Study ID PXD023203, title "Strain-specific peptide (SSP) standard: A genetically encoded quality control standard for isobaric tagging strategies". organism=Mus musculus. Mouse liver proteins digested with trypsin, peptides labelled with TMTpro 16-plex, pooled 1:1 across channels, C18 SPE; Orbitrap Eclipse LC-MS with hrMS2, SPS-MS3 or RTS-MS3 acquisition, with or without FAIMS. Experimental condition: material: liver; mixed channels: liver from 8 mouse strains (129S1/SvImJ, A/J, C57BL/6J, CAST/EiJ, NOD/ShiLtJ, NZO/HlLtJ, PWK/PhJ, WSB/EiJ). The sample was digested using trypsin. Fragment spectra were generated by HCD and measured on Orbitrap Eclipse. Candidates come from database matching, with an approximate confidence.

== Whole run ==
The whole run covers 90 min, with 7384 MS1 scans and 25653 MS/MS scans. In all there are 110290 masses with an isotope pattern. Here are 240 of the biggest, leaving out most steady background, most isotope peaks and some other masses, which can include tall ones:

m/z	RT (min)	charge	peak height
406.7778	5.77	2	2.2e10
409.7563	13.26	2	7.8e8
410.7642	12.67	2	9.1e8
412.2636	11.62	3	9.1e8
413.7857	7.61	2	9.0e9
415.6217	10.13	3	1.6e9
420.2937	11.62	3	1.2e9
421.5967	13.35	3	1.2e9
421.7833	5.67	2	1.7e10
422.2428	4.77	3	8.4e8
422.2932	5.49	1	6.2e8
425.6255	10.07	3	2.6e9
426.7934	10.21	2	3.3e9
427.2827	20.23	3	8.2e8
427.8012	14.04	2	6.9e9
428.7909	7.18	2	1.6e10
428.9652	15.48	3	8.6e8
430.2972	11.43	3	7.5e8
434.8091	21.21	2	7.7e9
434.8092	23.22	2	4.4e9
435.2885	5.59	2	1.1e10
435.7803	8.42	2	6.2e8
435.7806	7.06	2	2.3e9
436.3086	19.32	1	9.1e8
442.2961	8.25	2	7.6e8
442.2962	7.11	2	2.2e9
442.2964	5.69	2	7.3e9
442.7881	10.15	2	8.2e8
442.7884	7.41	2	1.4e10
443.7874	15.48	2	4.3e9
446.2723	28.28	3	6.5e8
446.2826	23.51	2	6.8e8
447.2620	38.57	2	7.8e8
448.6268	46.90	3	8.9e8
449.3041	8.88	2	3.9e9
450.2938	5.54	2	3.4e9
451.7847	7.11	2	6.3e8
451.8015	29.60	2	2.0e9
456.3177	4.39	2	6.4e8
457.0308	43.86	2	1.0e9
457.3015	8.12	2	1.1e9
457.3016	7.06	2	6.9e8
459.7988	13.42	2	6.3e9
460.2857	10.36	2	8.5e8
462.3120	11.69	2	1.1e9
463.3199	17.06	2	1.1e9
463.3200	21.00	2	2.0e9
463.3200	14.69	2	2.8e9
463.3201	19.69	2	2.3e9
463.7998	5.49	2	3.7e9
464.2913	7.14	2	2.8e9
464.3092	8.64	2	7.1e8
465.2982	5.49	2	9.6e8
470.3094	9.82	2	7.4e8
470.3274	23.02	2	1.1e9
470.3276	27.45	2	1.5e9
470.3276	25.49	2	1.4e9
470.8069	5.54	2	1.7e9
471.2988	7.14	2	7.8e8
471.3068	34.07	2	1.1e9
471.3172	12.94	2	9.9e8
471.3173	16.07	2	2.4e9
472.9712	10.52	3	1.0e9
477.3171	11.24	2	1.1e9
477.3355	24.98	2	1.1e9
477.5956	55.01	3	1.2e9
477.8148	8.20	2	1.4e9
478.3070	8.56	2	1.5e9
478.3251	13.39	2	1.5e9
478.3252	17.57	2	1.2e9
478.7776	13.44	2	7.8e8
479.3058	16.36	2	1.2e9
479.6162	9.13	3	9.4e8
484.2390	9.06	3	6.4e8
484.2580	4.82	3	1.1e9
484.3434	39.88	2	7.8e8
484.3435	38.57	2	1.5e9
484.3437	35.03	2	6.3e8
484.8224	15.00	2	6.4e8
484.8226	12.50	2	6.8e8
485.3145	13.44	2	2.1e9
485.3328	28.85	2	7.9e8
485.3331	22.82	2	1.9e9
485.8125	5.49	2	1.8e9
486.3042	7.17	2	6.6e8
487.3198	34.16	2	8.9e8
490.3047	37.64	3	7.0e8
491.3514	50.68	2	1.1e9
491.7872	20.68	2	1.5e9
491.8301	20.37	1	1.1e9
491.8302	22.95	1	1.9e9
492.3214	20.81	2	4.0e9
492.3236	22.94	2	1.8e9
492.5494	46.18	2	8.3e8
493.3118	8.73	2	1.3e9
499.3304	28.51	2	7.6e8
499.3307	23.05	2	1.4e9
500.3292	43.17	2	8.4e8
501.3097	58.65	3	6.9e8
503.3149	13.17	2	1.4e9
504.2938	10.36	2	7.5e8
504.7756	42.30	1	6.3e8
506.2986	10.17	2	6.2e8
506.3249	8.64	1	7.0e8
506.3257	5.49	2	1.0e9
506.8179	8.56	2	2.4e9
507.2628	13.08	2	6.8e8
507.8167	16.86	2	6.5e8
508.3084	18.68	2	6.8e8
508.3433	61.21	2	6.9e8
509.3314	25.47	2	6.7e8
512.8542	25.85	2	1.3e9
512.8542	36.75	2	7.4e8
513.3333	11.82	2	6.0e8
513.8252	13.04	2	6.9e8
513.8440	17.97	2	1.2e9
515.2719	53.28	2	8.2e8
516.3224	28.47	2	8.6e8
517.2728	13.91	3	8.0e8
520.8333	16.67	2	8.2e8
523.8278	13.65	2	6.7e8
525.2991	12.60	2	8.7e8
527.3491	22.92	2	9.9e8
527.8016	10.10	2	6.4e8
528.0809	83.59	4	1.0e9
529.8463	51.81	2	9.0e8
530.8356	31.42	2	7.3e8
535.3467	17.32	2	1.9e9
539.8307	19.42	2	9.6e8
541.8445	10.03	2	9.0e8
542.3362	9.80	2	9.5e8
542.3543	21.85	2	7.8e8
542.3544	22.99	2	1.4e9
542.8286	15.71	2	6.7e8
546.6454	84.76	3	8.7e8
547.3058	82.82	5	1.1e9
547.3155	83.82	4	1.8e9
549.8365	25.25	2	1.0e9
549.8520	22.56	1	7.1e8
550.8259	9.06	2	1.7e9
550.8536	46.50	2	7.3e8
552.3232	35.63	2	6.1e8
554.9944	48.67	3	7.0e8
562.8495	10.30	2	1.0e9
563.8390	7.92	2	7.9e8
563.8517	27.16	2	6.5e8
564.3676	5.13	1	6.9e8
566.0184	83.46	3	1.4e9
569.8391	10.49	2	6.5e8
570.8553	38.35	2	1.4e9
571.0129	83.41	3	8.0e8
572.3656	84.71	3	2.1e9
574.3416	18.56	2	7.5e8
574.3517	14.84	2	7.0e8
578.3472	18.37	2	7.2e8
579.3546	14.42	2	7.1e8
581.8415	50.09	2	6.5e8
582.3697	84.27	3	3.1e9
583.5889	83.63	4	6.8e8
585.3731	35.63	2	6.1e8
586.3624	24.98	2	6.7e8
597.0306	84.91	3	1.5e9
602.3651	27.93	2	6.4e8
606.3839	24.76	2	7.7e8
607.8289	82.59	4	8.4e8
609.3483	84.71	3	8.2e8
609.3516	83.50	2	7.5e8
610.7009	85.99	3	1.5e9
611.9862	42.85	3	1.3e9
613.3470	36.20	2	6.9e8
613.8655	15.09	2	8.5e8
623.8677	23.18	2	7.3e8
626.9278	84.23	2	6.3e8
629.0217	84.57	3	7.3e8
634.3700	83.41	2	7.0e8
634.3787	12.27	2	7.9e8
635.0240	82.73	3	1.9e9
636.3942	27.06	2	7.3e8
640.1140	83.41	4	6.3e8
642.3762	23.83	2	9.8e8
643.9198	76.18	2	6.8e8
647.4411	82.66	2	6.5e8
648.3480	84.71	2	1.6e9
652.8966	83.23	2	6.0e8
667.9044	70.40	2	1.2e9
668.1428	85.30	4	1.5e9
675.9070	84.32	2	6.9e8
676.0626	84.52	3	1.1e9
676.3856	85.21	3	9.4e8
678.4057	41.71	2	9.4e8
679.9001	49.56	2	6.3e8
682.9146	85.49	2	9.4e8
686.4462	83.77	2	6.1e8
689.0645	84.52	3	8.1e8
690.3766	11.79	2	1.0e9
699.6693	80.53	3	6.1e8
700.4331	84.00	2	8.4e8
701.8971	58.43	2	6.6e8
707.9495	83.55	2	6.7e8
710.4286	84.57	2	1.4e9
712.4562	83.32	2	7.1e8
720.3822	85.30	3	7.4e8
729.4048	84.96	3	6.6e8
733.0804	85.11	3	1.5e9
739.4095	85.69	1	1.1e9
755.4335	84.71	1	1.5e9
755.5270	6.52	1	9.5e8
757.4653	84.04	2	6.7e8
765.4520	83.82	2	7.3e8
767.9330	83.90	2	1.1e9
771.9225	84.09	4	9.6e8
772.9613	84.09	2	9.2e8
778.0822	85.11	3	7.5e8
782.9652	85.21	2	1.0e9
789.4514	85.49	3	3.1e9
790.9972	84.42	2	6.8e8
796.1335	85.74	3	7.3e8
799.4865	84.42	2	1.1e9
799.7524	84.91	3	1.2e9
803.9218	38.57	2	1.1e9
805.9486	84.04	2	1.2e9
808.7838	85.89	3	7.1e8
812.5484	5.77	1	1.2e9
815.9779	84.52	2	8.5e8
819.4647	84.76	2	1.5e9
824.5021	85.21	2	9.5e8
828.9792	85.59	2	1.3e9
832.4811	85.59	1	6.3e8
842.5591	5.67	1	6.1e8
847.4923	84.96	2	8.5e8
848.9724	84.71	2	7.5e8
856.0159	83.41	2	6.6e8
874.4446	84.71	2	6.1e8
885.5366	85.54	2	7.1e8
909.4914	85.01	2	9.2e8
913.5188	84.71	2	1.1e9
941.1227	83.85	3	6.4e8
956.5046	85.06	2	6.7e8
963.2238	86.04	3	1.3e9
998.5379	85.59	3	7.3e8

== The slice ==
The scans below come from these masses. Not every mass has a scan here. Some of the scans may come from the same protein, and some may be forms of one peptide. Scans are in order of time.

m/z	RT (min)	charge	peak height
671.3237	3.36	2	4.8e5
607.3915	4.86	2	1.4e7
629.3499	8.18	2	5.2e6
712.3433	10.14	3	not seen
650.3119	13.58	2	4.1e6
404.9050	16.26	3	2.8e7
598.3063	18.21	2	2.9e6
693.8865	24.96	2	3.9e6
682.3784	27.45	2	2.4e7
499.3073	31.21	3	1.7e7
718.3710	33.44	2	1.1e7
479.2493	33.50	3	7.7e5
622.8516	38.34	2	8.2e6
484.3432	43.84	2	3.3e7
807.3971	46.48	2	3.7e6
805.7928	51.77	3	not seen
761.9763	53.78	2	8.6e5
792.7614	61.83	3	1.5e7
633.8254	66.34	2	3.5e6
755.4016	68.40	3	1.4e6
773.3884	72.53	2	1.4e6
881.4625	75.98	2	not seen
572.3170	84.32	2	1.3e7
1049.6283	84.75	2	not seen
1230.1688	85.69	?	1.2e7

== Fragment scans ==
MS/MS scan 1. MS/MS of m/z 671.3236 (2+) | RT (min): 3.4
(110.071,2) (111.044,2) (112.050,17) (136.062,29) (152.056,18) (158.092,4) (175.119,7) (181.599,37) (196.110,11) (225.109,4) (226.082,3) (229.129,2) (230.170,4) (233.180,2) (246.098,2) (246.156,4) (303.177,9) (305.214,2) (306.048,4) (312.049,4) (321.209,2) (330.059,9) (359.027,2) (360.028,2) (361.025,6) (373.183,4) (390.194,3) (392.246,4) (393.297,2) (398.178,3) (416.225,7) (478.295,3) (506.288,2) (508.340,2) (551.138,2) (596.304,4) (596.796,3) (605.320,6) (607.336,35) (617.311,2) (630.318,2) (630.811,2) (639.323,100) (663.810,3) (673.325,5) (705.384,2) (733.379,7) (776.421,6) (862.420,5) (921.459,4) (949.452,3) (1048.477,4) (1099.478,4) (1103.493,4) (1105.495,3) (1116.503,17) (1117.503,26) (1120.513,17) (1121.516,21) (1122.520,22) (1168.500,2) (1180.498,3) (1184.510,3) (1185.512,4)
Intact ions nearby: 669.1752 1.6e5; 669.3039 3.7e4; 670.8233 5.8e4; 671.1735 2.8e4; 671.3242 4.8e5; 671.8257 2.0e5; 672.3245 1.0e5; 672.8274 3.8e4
Peak identities: precursor-CH4SO++ at 639.323; b(4) at 733.379; y(1) at 175.119; y(4)-CH4SO at 416.225; b(3) at 605.320; b(5) at 862.420; y(6)-CH4SO at 673.325; y(2) at 246.156; y(1)-NH3 at 158.092; a(6) at 921.459; b(6) at 949.452; tag ion at 305.214; a(4) at 705.384; y(2)-NH3 at 229.129
Rank 1: (tmtpro)-GNEQESM(ox)AR
Confidence: 90%
From: Signal recognition particle subunit SRP54 (Srp54, P14576)

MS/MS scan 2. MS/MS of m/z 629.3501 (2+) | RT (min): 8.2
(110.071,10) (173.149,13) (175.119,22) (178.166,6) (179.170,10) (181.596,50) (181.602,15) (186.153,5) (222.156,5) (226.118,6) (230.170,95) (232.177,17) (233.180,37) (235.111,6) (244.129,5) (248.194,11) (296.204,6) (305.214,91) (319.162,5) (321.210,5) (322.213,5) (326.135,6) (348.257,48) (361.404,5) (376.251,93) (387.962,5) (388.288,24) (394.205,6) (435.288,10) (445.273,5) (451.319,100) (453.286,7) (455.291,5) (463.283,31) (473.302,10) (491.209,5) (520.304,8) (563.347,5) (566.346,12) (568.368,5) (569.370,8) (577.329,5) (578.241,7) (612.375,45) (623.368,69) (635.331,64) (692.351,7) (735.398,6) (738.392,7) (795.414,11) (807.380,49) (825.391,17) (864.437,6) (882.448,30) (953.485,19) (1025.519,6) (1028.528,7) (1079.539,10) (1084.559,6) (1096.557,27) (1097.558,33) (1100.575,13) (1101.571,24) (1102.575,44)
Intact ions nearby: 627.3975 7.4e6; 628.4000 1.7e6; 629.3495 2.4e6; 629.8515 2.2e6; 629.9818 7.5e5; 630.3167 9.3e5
Peak identities: y(1) at 451.319; b(1) at 376.251; tag ion at 305.214; y(3) at 623.368; b(4) at 635.331; b(6) at 807.380; a(1) at 348.257; b(2) at 463.283; y(6) at 882.448; y(2) at 566.346; y(5) at 795.414; a(2) at 435.288; b(3) at 520.304; b(5) at 692.351; y(4) at 738.392; y(6)-H2O at 864.437; b(2)-H2O at 445.273
Rank 1: (tmtpro)-ASGDGDK(tmtpro)
Confidence: 99%
From: Aspartate aminotransferase, mitochondrial (Got2, P05202)

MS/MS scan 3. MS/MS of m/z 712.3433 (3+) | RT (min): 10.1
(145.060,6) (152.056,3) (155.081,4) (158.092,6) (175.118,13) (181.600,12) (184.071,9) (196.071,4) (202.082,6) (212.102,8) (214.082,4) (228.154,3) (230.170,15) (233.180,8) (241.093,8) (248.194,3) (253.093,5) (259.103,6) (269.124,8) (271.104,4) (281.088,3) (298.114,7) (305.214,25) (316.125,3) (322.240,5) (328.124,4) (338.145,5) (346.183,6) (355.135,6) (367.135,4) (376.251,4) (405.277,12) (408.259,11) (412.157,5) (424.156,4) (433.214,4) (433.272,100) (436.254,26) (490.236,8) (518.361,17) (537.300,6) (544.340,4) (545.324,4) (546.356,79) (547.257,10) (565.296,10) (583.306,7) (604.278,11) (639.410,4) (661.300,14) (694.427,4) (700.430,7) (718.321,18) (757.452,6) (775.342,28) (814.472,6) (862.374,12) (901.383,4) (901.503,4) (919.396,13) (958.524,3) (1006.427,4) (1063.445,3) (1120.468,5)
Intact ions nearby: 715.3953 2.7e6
Peak identities: b(1) at 433.272; b(2) at 546.356; y(11) at 775.342; tag ion at 305.214; y(10) at 718.321; a(2) at 518.361; y(9) at 661.300; y(13) at 919.396; y(1) at 175.118; a(1) at 405.277; y(12) at 862.374; y(8) at 604.278; y(7) at 547.257; GGS-H2O internal at 184.071; PGGG internal at 269.124; y(6) at 490.236; PGG internal at 212.102; b(4) at 700.430; y(1)-NH3 at 158.092; GS internal at 145.060; y(4) at 346.183; GGGS internal at 259.103; b(5) at 757.452; b(6) at 814.472; GGS internal at 202.082; y(16) at 1120.468; y(14) at 1006.427; y(5) at 433.214; PG internal at 155.081; b(7) at 901.503; y(13)-H2O at 901.383; b(8) at 958.524; y(15) at 1063.445
Rank 1: (tmtpro)-QIPGGGSGGGGSGSGGGGGGSGGGR
Confidence: 99%
From: Signal recognition particle subunit SRP68 (Srp68, Q8BMA6)

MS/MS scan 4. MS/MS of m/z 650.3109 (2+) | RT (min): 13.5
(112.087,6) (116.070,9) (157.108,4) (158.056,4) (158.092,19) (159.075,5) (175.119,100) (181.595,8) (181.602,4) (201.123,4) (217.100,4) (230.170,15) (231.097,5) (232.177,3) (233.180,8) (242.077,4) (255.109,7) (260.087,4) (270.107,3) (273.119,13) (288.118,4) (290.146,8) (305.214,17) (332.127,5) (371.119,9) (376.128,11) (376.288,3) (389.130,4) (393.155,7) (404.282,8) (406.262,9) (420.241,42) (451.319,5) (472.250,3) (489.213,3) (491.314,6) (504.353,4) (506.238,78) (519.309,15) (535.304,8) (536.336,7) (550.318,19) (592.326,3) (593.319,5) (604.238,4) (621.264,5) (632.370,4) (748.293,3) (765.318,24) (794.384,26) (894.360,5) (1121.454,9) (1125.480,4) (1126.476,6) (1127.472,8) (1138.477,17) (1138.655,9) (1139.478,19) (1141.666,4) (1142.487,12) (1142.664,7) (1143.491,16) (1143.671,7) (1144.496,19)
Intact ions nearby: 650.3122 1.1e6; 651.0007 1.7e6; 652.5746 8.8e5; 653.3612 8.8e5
Peak identities: y(1) at 175.119; y(4) at 506.238; b(5) at 794.384; y(7) at 765.318; y(1)-NH3 at 158.092; tag ion at 305.214; y(2)-NH3 at 273.119; y(3)-NH3 at 376.128; b(1) at 406.262; y(2) at 290.146; b(2) at 535.304; y(3) at 393.155; immonium R-NH3 at 112.087; y(5) at 621.264; y(8) at 894.360; DLC internal at 332.127; GSD-H2O internal at 242.077; LC internal at 217.100; EGSD internal at 389.130; GSD internal at 260.087; y(1)-H2O at 157.108; y(5)-NH3 at 604.238; y(4)-NH3 at 489.213; b(3) at 592.326; y(7)-NH3 at 748.293
Rank 1: (tmtpro)-TEGSDLCDR
Confidence: 99%
From: Dolichyl-diphosphooligosaccharide--protein glycosyltransferase subunit 1 (Rpn1, Q91YQ5)

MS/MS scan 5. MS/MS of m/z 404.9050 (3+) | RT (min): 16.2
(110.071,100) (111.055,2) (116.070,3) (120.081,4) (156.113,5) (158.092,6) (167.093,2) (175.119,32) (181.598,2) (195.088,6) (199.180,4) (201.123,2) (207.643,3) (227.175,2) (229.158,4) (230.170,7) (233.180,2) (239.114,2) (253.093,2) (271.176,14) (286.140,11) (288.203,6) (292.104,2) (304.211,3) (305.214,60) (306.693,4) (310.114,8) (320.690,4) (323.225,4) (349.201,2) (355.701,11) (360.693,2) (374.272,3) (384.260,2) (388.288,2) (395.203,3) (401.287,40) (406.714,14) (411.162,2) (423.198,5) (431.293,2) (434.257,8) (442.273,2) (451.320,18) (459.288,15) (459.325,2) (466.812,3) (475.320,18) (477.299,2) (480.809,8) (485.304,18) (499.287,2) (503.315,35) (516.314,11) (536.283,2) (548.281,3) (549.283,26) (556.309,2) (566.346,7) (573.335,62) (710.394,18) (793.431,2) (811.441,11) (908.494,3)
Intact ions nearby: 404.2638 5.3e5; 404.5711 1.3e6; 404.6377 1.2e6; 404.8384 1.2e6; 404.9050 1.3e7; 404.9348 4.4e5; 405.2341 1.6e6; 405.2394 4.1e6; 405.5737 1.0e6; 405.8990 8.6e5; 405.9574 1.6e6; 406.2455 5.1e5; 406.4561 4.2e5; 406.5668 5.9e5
Peak identities: immonium H at 110.071; y(5) at 573.335; tag ion at 305.214; y(3) at 401.287; b(2) at 503.315; y(1) at 175.119; a(2) at 475.320; b(2)-H2O at 485.304; y(6) at 710.394; y(2)-NH3 at 271.176; b(5)++ at 406.714; y(6)++ at 355.701; y(7) at 811.441; y(4) at 516.314; GDI internal at 286.140; HGD internal at 310.114; y(1)-NH3 at 158.092; y(2) at 288.203; HG internal at 195.088; HGDI internal at 423.198; II-CO internal at 199.180; b(3)++ at 320.690; a(1) at 374.272; y(5)-NH3 at 556.309; HG-CO internal at 167.093; y(3)-NH3 at 384.260; y(7)-H2O at 793.431; y(4)-NH3 at 499.287; b(4)++ at 349.201; II internal at 227.175; THGD internal at 411.162; TH internal at 239.114
Rank 1: (tmtpro)-PTHGDIIR
Confidence: 99%
From: Ornithine aminotransferase, mitochondrial (Oat, P29758)

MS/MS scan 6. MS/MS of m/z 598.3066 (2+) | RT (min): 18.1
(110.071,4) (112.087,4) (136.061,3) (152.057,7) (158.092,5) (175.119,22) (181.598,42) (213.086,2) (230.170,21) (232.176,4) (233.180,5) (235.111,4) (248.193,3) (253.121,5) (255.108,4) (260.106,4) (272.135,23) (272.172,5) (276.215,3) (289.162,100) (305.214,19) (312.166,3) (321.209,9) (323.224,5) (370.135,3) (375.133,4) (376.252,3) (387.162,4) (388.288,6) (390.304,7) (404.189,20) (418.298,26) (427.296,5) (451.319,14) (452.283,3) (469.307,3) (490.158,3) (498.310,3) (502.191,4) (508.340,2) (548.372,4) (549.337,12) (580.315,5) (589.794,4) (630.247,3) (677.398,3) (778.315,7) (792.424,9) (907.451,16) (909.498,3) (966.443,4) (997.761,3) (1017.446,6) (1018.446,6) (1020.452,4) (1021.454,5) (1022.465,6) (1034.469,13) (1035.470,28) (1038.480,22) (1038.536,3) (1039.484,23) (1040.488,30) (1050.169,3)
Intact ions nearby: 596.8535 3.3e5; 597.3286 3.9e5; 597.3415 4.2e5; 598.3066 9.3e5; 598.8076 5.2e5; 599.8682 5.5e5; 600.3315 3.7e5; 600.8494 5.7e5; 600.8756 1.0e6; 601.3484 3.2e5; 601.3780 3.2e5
Peak identities: y(2) at 289.162; b(1) at 418.298; y(2)-NH3 at 272.135; y(1) at 175.119; y(3) at 404.189; tag ion at 305.214; b(5) at 907.451; b(2) at 549.337; b(4) at 792.424; y(6) at 778.315; a(1) at 390.304; y(1)-NH3 at 158.092; precursor-NH3++ at 589.794; y(4)-NH3 at 502.191; y(3)-NH3 at 387.162; MQD internal at 375.133; immonium R-NH3 at 112.087; MQ internal at 260.106; b(3) at 677.398; y(5)-NH3 at 630.247; MQDD internal at 490.158
Rank 1: (tmtpro)-LMQDDNR
Confidence: 99%
From: Alpha-mannosidase 2 (Man2a1, P27046) (or a close relative)

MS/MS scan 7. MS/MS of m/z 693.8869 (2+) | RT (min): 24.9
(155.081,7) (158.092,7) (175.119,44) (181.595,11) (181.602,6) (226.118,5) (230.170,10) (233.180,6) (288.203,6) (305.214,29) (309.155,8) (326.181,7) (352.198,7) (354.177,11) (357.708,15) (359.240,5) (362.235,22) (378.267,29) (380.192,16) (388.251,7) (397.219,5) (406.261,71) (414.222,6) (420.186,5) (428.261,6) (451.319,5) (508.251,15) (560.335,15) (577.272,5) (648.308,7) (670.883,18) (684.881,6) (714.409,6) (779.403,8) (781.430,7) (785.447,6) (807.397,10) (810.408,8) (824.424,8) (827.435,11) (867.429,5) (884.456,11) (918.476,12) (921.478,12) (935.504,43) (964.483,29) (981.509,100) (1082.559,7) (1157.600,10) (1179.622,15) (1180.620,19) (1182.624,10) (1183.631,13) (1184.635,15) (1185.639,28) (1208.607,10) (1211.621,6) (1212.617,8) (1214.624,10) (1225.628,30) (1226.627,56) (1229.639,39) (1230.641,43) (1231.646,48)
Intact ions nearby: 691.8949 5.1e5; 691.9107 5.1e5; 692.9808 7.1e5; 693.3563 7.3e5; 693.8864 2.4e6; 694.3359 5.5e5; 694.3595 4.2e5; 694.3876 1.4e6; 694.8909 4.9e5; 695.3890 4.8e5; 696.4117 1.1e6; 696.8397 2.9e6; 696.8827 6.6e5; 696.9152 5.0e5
Peak identities: y(10) at 981.509; b(1) at 406.261; y(1) at 175.119; tag ion at 305.214; y(10)-NH3 at 964.483; a(1) at 378.267; PGPGA internal at 380.192; b(3) at 560.335; PGPGAQ internal at 508.251; y(8) at 827.435; y(9) at 884.456; PGAQ internal at 354.177; PGPG internal at 309.155; y(8)-NH3 at 810.408; y(1)-NH3 at 158.092; b(6) at 785.447; b(5) at 714.409; precursor-H2O++ at 684.881; y(2) at 288.203; y(8)++ at 414.222; y(9)-NH3 at 867.429; y(3) at 359.240; PGA internal at 226.118
Rank 1: (tmtpro)-TPGPGAQS(fo)ALR
Confidence: 85%
From: Small ribosomal subunit protein uS11 (Rps14, P62264)

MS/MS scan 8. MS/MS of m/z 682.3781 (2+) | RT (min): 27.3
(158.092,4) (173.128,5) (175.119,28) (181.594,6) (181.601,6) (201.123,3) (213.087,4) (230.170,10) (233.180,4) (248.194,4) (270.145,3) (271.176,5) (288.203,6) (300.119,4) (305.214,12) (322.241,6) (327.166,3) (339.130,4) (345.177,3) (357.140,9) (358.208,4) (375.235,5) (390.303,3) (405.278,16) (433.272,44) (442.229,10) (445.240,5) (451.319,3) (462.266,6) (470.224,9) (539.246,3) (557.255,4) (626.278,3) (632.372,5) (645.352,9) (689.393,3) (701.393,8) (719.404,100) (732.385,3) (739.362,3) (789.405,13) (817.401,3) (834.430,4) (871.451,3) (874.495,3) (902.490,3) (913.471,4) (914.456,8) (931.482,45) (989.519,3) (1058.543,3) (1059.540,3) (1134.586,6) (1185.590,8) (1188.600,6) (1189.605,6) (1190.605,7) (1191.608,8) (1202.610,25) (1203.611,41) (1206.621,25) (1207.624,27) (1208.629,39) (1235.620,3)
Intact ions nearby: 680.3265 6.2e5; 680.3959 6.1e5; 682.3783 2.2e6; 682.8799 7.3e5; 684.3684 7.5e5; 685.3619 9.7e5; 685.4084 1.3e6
Peak identities: y(7) at 719.404; y(9) at 931.482; b(1) at 433.272; y(1) at 175.119; a(1) at 405.278; b(5) at 789.405; tag ion at 305.214; PDSG internal at 357.140; b(3) at 645.352; PDSGI internal at 470.224; y(9)-NH3 at 914.456; y(7)-H2O at 701.393; y(2) at 288.203; y(4) at 462.266; y(3) at 375.235; y(6) at 632.372; y(2)-NH3 at 271.176; y(4)-NH3 at 445.240; IS-CO internal at 173.128; y(8) at 834.430; y(1)-NH3 at 158.092; y(9)-H2O at 913.471; PD internal at 213.087; PDSGIS internal at 557.255; PDS internal at 300.119; y(3)-NH3 at 358.208; b(4) at 732.385; b(7) at 989.519; b(6) at 902.490; b(8)-H2O isotope at 1059.540; b(8)-H2O at 1058.543; IS internal at 201.123; a(6) at 874.495; y(8)-NH3 at 817.401; SGIS internal at 345.177
Rank 1: (tmtpro)-QPDSGISSIR
Confidence: 99%
From: Dolichyl-diphosphooligosaccharide--protein glycosyltransferase subunit 1 (Rpn1, Q91YQ5)

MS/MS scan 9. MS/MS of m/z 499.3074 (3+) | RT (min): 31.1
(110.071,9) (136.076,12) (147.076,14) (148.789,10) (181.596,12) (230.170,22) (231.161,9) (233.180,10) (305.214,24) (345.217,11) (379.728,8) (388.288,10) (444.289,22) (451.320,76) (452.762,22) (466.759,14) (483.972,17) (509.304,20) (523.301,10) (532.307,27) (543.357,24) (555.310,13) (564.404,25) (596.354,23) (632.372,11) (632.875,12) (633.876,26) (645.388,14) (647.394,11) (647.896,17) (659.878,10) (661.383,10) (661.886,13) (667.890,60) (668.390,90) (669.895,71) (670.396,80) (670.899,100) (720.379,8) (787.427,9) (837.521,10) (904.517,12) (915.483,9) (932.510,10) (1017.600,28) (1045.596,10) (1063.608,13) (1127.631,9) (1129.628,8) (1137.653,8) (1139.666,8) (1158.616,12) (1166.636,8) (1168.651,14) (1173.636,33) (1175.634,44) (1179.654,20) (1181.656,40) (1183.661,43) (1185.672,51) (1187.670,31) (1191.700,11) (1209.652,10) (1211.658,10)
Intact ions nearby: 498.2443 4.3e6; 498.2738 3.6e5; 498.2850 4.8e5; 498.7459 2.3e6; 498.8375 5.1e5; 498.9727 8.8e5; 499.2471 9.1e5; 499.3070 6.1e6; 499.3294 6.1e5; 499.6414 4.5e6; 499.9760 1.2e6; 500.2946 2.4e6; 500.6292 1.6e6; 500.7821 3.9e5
Peak identities: y(1) at 451.320; a(6) at 1017.600; y(2) at 564.404; b(2)-NH3 at 543.357; tag ion at 305.214; y(6)-H2O++ at 509.304; b(5)++ at 466.759; a(5) at 904.517; b(3)++ at 345.217; b(6) at 1045.596; b(5) at 932.510; b(6)++ at 523.301; b(5)-NH3 at 915.483; b(1)++ at 231.161; b(4)-NH3 at 787.427
Rank 1: (tmtpro)-RVES(fo)QLK(tmtpro)
Confidence: 90%
From: Aspartate aminotransferase, mitochondrial (Got2, P05202)

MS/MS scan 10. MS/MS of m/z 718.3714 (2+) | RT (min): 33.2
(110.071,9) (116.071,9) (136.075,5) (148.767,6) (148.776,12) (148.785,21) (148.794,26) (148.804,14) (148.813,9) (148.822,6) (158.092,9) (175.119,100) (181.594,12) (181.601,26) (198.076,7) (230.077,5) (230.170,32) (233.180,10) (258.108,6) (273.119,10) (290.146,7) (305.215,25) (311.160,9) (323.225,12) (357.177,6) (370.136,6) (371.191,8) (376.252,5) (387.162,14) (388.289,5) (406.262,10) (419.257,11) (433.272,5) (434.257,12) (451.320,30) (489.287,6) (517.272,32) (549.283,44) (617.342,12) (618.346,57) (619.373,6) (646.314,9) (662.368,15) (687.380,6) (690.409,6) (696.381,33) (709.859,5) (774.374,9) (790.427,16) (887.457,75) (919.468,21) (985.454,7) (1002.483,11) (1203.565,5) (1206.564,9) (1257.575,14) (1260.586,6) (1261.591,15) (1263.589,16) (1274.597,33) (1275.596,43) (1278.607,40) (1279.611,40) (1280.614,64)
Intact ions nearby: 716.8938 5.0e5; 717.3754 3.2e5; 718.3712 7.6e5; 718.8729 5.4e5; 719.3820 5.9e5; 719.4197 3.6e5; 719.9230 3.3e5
Peak identities: y(1) at 175.119; y(7) at 887.457; b(2) at 549.283; y(4) at 517.272; tag ion at 305.215; b(5) at 919.468; b(4) at 790.427; b(3) at 662.368; y(3)-NH3 at 387.162; b(1) at 434.257; y(8) at 1002.483; a(1) at 406.262; y(2)-NH3 at 273.119; y(1)-NH3 at 158.092; y(5) at 646.314; y(6) at 774.374; LQE internal at 371.191; y(8)-NH3 at 985.454; y(2) at 290.146; DLQ internal at 357.177; precursor-NH3++ at 709.859
Rank 1: (tmtpro)-EDLQELNDR
Confidence: 99%
From: Prelamin-A/C (Lmna, P48678)

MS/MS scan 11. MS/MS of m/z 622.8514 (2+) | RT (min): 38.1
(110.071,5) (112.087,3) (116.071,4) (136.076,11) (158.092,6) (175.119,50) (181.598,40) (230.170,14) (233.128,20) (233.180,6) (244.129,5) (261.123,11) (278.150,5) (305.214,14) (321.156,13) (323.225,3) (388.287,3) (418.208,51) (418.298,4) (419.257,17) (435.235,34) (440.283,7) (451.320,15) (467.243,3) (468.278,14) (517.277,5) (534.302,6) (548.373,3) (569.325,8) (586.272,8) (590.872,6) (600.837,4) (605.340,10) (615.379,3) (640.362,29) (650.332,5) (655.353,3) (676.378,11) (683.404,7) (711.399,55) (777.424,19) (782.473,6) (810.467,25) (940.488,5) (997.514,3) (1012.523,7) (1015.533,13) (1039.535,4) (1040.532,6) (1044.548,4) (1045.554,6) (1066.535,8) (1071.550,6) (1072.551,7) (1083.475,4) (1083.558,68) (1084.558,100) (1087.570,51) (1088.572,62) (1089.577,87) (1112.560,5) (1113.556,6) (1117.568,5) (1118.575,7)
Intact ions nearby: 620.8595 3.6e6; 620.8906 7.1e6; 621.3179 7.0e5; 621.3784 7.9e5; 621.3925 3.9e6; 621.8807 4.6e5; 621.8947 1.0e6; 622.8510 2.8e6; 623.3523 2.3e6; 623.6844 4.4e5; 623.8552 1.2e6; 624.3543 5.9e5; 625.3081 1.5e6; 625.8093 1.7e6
Peak identities: b(4) at 711.399; y(3)-NH3 at 418.208; y(1) at 175.119; y(3) at 435.235; b(3) at 640.362; b(5) at 810.467; y(7) at 777.424; b(1) at 468.278; tag ion at 305.214; y(2)-NH3 at 321.156; y(6) at 676.378; immonium Y at 136.076; y(5) at 605.340; b(2) at 569.325; a(4) at 683.404; a(1) at 440.283; y(4) at 534.302; a(5) at 782.473; y(1)-NH3 at 158.092; y(4)-NH3 at 517.277; TAA internal at 244.129; immonium R-NH3 at 112.087
Rank 1: (tmtpro)-YTAAVPYR
Confidence: 99%
From: 7-dehydrocholesterol reductase (Dhcr7, O88455)

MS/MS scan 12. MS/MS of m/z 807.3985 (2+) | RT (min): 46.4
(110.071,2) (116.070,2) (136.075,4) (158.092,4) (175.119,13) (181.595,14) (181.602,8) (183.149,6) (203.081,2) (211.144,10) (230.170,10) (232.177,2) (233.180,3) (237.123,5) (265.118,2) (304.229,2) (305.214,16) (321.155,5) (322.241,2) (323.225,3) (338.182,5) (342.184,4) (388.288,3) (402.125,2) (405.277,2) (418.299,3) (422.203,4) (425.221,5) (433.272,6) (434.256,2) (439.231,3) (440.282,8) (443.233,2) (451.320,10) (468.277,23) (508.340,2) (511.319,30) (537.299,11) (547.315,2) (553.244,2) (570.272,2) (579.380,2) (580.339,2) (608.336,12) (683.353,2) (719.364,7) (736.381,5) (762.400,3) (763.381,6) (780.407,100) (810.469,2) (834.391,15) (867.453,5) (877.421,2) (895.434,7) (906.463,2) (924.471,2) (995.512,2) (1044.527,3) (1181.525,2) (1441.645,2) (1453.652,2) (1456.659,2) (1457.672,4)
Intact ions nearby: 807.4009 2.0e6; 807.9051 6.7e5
Peak identities: y(6) at 780.407; tag ion at 305.214; b(5) at 834.391; y(1) at 175.119; PL internal at 211.144; b(4) at 719.364; y(7) at 895.434; b(1) at 433.272; y(6)-NH3 at 763.381; PL-CO internal at 183.149; y(2)-NH3 at 321.155; TY-CO internal at 237.123; y(2) at 338.182; immonium Y at 136.075; y(3)-NH3 at 422.203; y(5)++ at 342.184; y(1)-NH3 at 158.092; y(6)-H2O at 762.400; y(3) at 439.231; b(7) at 1044.527; y(4)-NH3 at 553.244; a(1) at 405.277; NGDD internal at 402.125; PLMT internal at 443.233; y(4) at 570.272; y(10) at 1181.525; b(2) at 547.315; y(5) at 683.353; TY internal at 265.118; y(7)-H2O at 877.421
Rank 1: (tmtpro)-QNGDDPLMTYR
Confidence: 99%
From: Prelamin-A/C (Lmna, P48678)

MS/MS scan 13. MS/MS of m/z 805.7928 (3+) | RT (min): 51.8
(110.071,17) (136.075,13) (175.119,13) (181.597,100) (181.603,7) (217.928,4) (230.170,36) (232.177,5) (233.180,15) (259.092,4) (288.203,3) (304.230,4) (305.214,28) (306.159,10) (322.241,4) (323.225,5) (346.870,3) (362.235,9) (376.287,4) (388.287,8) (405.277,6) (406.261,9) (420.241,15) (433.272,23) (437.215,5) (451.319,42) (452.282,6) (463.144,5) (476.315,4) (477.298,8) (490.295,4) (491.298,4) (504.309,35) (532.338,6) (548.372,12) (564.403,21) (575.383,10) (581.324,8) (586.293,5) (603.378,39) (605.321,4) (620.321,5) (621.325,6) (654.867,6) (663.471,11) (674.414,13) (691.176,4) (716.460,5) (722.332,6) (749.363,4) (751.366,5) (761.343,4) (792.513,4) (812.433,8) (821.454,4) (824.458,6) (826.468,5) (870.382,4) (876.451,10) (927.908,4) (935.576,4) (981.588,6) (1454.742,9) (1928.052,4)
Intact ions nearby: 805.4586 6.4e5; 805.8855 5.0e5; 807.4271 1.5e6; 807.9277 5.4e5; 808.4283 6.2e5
Peak identities: y(1) at 451.319; tag ion at 305.214; y(2) at 564.403; b(1) at 420.241; y(3) at 663.471; b(10)++ at 876.451; b(6)++ at 654.867; b(3) at 981.588; b(3)++ at 491.298; y(4) at 792.513
Rank 1: (tmtpro)-DK(tmtpro)EPTEGQEEVLK(tmtpro) with an M+1 precursor
Confidence: 99%
From: SWI/SNF complex subunit SMARCC2 (Smarcc2, Q6PDG5)

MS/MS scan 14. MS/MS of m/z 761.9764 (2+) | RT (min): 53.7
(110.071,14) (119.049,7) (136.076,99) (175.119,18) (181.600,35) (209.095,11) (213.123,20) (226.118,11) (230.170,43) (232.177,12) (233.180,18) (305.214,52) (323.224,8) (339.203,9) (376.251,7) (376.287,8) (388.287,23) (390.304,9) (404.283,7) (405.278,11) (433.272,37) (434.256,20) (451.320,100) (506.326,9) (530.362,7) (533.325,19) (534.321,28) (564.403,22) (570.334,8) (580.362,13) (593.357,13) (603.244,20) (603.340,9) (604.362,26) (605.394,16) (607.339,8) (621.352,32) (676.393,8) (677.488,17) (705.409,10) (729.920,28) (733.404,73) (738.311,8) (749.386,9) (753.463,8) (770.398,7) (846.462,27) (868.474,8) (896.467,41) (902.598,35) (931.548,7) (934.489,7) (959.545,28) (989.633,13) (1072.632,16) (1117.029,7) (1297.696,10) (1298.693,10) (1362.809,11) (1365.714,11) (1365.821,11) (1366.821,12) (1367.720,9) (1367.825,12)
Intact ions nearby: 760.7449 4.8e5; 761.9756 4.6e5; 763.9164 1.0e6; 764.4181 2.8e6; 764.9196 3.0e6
Peak identities: y(1) at 451.320; tag ion at 305.214; b(1) at 433.272; y(5) at 902.598; b(3) at 621.352; b(2) at 534.321; b(6) at 959.545; b(5) at 846.462; y(2) at 564.403; y(3) at 677.488; b(7) at 1072.632; a(3) at 593.357; y(6) at 989.633; a(1) at 405.278; a(2) at 506.326; b(3)-H2O at 603.340; PQL internal at 339.203; precursor-NH3++ at 753.463; a(6) at 931.548
Rank 1: (tmtpro)-QTSPQLIK(tmtpro)
Confidence: 99%
From: Probable E3 ubiquitin-protein ligase HERC4 (Herc4, Q6PAV2)

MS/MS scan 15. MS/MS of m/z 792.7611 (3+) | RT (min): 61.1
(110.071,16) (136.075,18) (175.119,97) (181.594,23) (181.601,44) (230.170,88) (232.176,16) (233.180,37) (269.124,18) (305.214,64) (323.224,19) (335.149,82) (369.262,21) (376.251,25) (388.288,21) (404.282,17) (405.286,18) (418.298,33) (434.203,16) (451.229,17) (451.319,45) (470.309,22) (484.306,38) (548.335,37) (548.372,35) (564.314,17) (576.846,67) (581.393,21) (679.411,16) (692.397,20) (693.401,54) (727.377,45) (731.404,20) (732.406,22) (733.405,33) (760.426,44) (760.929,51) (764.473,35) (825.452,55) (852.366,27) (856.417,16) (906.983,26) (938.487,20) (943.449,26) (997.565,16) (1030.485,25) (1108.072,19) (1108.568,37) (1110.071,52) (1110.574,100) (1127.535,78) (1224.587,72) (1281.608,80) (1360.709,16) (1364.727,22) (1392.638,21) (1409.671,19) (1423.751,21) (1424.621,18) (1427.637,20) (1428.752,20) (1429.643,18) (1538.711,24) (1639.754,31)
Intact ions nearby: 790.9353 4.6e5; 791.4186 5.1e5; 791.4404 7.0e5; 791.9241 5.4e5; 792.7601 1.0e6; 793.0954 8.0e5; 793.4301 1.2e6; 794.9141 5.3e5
Peak identities: y(1) at 175.119; y(11) at 1281.608; y(9) at 1127.535; y(10) at 1224.587; b(5)++ at 576.846; tag ion at 305.214; b(10)++ at 825.452; b(9)++ at 760.929; y(5) at 727.377; b(3)++ at 484.306; b(4)++ at 548.335; y(14) at 1639.754; y(7) at 943.449; b(11)++ at 906.983; y(8) at 1030.485; y(13) at 1538.711; y(12)-NH3 at 1392.638; b(1)++ at 369.262; y(12) at 1409.671; immonium Y at 136.075; y(4) at 564.314; y(3) at 451.229; y(3)-NH3 at 434.203; y(6) at 856.417
Rank 1: (tmtpro)-K(tmtpro)TEQGPPSSEYIFER
Confidence: 99%
From: Ornithine aminotransferase, mitochondrial (Oat, P29758)

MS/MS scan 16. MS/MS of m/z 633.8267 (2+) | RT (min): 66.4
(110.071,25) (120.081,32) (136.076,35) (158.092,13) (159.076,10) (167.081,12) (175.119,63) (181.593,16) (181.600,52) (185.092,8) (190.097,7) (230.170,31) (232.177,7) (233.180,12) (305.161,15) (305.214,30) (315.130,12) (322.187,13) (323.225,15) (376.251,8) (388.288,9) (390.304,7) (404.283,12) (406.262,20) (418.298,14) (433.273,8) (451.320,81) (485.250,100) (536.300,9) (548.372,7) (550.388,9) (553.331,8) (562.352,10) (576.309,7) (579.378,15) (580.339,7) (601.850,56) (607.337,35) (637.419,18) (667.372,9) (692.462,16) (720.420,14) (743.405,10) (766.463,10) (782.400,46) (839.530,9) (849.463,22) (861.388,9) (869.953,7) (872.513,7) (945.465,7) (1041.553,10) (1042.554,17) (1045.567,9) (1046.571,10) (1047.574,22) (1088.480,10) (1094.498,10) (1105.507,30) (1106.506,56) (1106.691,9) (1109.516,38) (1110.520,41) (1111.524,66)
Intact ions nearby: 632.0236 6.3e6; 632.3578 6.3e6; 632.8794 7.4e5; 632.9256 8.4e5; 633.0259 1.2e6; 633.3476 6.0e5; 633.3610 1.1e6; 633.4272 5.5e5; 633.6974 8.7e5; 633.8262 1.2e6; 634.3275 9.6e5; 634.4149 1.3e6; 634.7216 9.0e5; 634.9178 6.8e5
Peak identities: y(3) at 485.250; y(1) at 175.119; b(4) at 782.400; immonium Y at 136.076; immonium F at 120.081; tag ion at 305.214; b(1) at 406.262; y(2)-NH3 at 305.161; y(1)-NH3 at 158.092; y(2) at 322.187; y(6) at 861.388; b(3) at 667.372; b(2) at 553.331; b(5) at 945.465
Rank 1: (tmtpro)-TFNDYFR
Confidence: 99%
From: Alpha-mannosidase 2 (Man2a1, P27046)

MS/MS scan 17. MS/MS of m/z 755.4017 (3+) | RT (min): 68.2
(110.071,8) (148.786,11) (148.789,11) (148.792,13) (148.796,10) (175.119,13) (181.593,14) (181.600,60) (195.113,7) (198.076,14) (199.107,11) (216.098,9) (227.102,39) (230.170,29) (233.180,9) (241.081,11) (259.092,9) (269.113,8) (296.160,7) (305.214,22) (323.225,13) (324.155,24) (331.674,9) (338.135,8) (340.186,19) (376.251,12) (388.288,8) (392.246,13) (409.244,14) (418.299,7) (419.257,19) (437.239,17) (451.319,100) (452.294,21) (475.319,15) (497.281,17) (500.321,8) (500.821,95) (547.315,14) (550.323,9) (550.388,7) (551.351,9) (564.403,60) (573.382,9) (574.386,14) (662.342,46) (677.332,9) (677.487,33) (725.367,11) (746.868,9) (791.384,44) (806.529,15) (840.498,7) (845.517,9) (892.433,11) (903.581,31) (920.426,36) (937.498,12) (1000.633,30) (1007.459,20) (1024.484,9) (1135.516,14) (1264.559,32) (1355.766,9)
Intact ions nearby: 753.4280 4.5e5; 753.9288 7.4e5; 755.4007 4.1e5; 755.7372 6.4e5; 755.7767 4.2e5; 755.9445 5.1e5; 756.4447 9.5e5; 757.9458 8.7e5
Peak identities: y(1) at 451.319; y(6)++ at 500.821; y(2) at 564.403; b(3) at 662.342; b(4) at 791.384; EP internal at 227.102; b(5) at 920.426; y(3) at 677.487; b(8) at 1264.559; y(5) at 903.581; y(6) at 1000.633; EPP internal at 324.155; tag ion at 305.214; y(5)++ at 452.294; b(6) at 1007.459; b(1) at 419.257; PEL internal at 340.186; PPEL internal at 437.239; y(4) at 806.529; b(2) at 547.315; b(7) at 1135.516; a(5) at 892.433; EE-H2O internal at 241.081; EP-CO internal at 199.107; EE internal at 259.092; SQ internal at 216.098; PPELL internal at 550.323; PP internal at 195.113
Rank 1: (tmtpro)-NQDEESQEPPELLK(tmtpro)
Confidence: 99%
From: ATP-binding cassette sub-family F member 1 (Abcf1, Q6P542)

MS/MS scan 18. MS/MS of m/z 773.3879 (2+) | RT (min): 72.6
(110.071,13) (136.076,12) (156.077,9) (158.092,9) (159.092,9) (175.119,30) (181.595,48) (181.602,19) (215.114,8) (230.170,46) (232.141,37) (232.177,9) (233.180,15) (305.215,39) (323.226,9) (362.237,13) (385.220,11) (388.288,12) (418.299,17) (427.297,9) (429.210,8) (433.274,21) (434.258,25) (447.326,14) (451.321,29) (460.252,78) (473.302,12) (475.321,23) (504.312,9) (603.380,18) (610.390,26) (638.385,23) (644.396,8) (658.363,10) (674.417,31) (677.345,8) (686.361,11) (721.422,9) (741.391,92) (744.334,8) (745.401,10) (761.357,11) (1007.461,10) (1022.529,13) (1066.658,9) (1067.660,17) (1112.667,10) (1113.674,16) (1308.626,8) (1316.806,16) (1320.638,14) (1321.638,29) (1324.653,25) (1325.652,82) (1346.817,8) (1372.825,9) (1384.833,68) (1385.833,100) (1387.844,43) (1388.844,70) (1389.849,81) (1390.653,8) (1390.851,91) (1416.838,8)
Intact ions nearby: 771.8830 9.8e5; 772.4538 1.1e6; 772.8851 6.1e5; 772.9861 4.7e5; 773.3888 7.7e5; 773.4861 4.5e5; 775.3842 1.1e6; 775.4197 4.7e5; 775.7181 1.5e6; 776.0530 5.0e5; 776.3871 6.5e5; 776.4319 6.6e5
Peak identities: precursor-CH4SO++ at 741.391; y(4) at 460.252; tag ion at 305.215; y(2) at 232.141; y(1) at 175.119; a(3) at 610.390; b(2) at 475.321; b(3) at 638.385; a(2) at 447.326; b(1) at 362.237; b(6)-CH4SO at 1022.529; immonium Y at 136.076; y(6) at 761.357; y(8)-CH4SO at 1007.461; y(1)-NH3 at 158.092; b(4)-CH4SO at 721.422; immonium W at 159.092; y(6)-NH3 at 744.334; y(2)-NH3 at 215.114
Rank 1: (tmtpro)-GIYM(ox)WDVEGR
Confidence: 99%
From: Ornithine aminotransferase, mitochondrial (Oat, P29758)

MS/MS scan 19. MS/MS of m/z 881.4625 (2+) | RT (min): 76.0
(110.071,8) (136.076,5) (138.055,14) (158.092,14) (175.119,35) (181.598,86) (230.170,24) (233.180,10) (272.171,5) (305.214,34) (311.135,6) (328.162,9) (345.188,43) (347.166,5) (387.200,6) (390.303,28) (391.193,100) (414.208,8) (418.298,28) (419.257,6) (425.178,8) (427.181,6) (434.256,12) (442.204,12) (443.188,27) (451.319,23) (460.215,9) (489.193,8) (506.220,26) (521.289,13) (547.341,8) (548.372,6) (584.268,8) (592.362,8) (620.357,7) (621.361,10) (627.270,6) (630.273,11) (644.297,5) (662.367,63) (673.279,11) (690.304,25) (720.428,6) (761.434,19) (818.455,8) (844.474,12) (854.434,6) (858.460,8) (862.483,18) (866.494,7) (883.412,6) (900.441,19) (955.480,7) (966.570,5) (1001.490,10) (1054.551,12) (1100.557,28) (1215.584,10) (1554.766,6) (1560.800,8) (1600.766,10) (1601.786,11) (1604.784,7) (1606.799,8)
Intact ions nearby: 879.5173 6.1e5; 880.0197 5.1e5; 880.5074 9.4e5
Peak identities: y(3) at 391.193; b(3) at 662.367; y(1) at 175.119; tag ion at 305.214; y(10) at 1100.557; b(1) at 418.298; a(1) at 390.303; y(4) at 506.220; y(6) at 690.304; y(8) at 900.441; b(4) at 761.434; b(5) at 862.483; y(1)-NH3 at 158.092; b(5)-H2O at 844.474; y(6)-NH3 at 673.279; y(9) at 1001.490; y(11) at 1215.584; b(2) at 547.341; y(4)-NH3 at 489.193; y(8)-NH3 at 883.412
Rank 1: (tmtpro)-IEDVTPIPSDS(fo)TR
Confidence: 50%
Lower-ranked matches: (tmtpro)-IEDVTPIPSDST(fo)R 40%
The fragments leave the site open.
From: Small ribosomal subunit protein uS11 (Rps14, P62264)

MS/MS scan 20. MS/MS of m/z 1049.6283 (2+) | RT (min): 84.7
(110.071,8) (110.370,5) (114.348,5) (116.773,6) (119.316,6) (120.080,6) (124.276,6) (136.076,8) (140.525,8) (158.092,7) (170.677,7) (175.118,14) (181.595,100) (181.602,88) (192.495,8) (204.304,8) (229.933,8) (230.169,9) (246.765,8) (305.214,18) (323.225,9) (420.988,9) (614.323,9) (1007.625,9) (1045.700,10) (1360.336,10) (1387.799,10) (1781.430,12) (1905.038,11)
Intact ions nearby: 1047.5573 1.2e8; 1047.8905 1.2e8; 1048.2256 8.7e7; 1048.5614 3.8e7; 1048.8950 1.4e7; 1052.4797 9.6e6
Peak identities: none made
Rank 1: unassigned

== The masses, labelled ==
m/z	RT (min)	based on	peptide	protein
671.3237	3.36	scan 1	(tmtpro)-GNEQESM(ox)AR	Srp54
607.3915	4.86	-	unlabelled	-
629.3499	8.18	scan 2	(tmtpro)-ASGDGDK(tmtpro)	Got2
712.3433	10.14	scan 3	(tmtpro)-QIPGGGSGGGGSGSGGGGGGSGGGR	Srp68
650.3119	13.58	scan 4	(tmtpro)-TEGSDLCDR	Rpn1
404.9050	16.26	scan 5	(tmtpro)-PTHGDIIR	Oat
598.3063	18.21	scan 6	(tmtpro)-LMQDDNR	Man2a1 (or a close relative)
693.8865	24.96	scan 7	(tmtpro)-TPGPGAQS(fo)ALR	Rps14
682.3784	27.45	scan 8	(tmtpro)-QPDSGISSIR	Rpn1
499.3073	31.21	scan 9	(tmtpro)-RVES(fo)QLK(tmtpro)	Got2
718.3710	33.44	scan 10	(tmtpro)-EDLQELNDR	Lmna
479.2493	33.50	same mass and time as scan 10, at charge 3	(tmtpro)-EDLQELNDR	Lmna
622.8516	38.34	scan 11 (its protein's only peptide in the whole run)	(tmtpro)-YTAAVPYR	Dhcr7 (rests on one peptide)
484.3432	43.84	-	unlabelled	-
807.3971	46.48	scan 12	(tmtpro)-QNGDDPLMTYR	Lmna
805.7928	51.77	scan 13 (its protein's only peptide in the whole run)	(tmtpro)-DK(tmtpro)EPTEGQEEVLK(tmtpro) with an M+1 precursor	Smarcc2 (rests on one peptide)
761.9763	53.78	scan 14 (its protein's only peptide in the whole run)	(tmtpro)-QTSPQLIK(tmtpro)	Herc4 (rests on one peptide)
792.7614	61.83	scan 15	(tmtpro)-K(tmtpro)TEQGPPSSEYIFER	Oat
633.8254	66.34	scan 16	(tmtpro)-TFNDYFR	Man2a1
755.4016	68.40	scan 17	(tmtpro)-NQDEESQEPPELLK(tmtpro)	Abcf1
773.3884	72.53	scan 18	(tmtpro)-GIYM(ox)WDVEGR	Oat
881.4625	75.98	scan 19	(tmtpro)-IEDVTPIPSDS(fo)TR (site uncertain)	Rps14
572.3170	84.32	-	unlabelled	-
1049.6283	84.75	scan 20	unlabelled	-
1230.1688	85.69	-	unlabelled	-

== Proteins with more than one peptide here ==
- Scans 2 and 9: 2 peptides of Aspartate aminotransferase, mitochondrial (Got2, P05202). These scans cover residues 250-256 and 303-309 of its 430 residues.
- Scans 4 and 8: 2 peptides of Dolichyl-diphosphooligosaccharide--protein glycosyltransferase subunit 1 (Rpn1, Q91YQ5). These scans cover residues 270-279 and 540-548 of its 608 residues.
- Scans 5, 15 and 18: 3 peptides of Ornithine aminotransferase, mitochondrial (Oat, P29758). These scans cover residues 32-46, 67-76 and 406-413 of its 439 residues.
- Scans 6 and 16: 2 peptides of Alpha-mannosidase 2 (Man2a1, P27046). These scans cover residues 182-188 and 959-965 of its 1150 residues. 1 of the peptides could also come from a close relative.
- Scans 7 and 19: 2 peptides of Small ribosomal subunit protein uS11 (Rps14, P62264). These scans cover residues 107-117 and 129-141 of its 151 residues.
- Scans 10 and 12: 2 peptides of Prelamin-A/C (Lmna, P48678). These scans cover residues 33-41 and 472-482 of its 665 residues.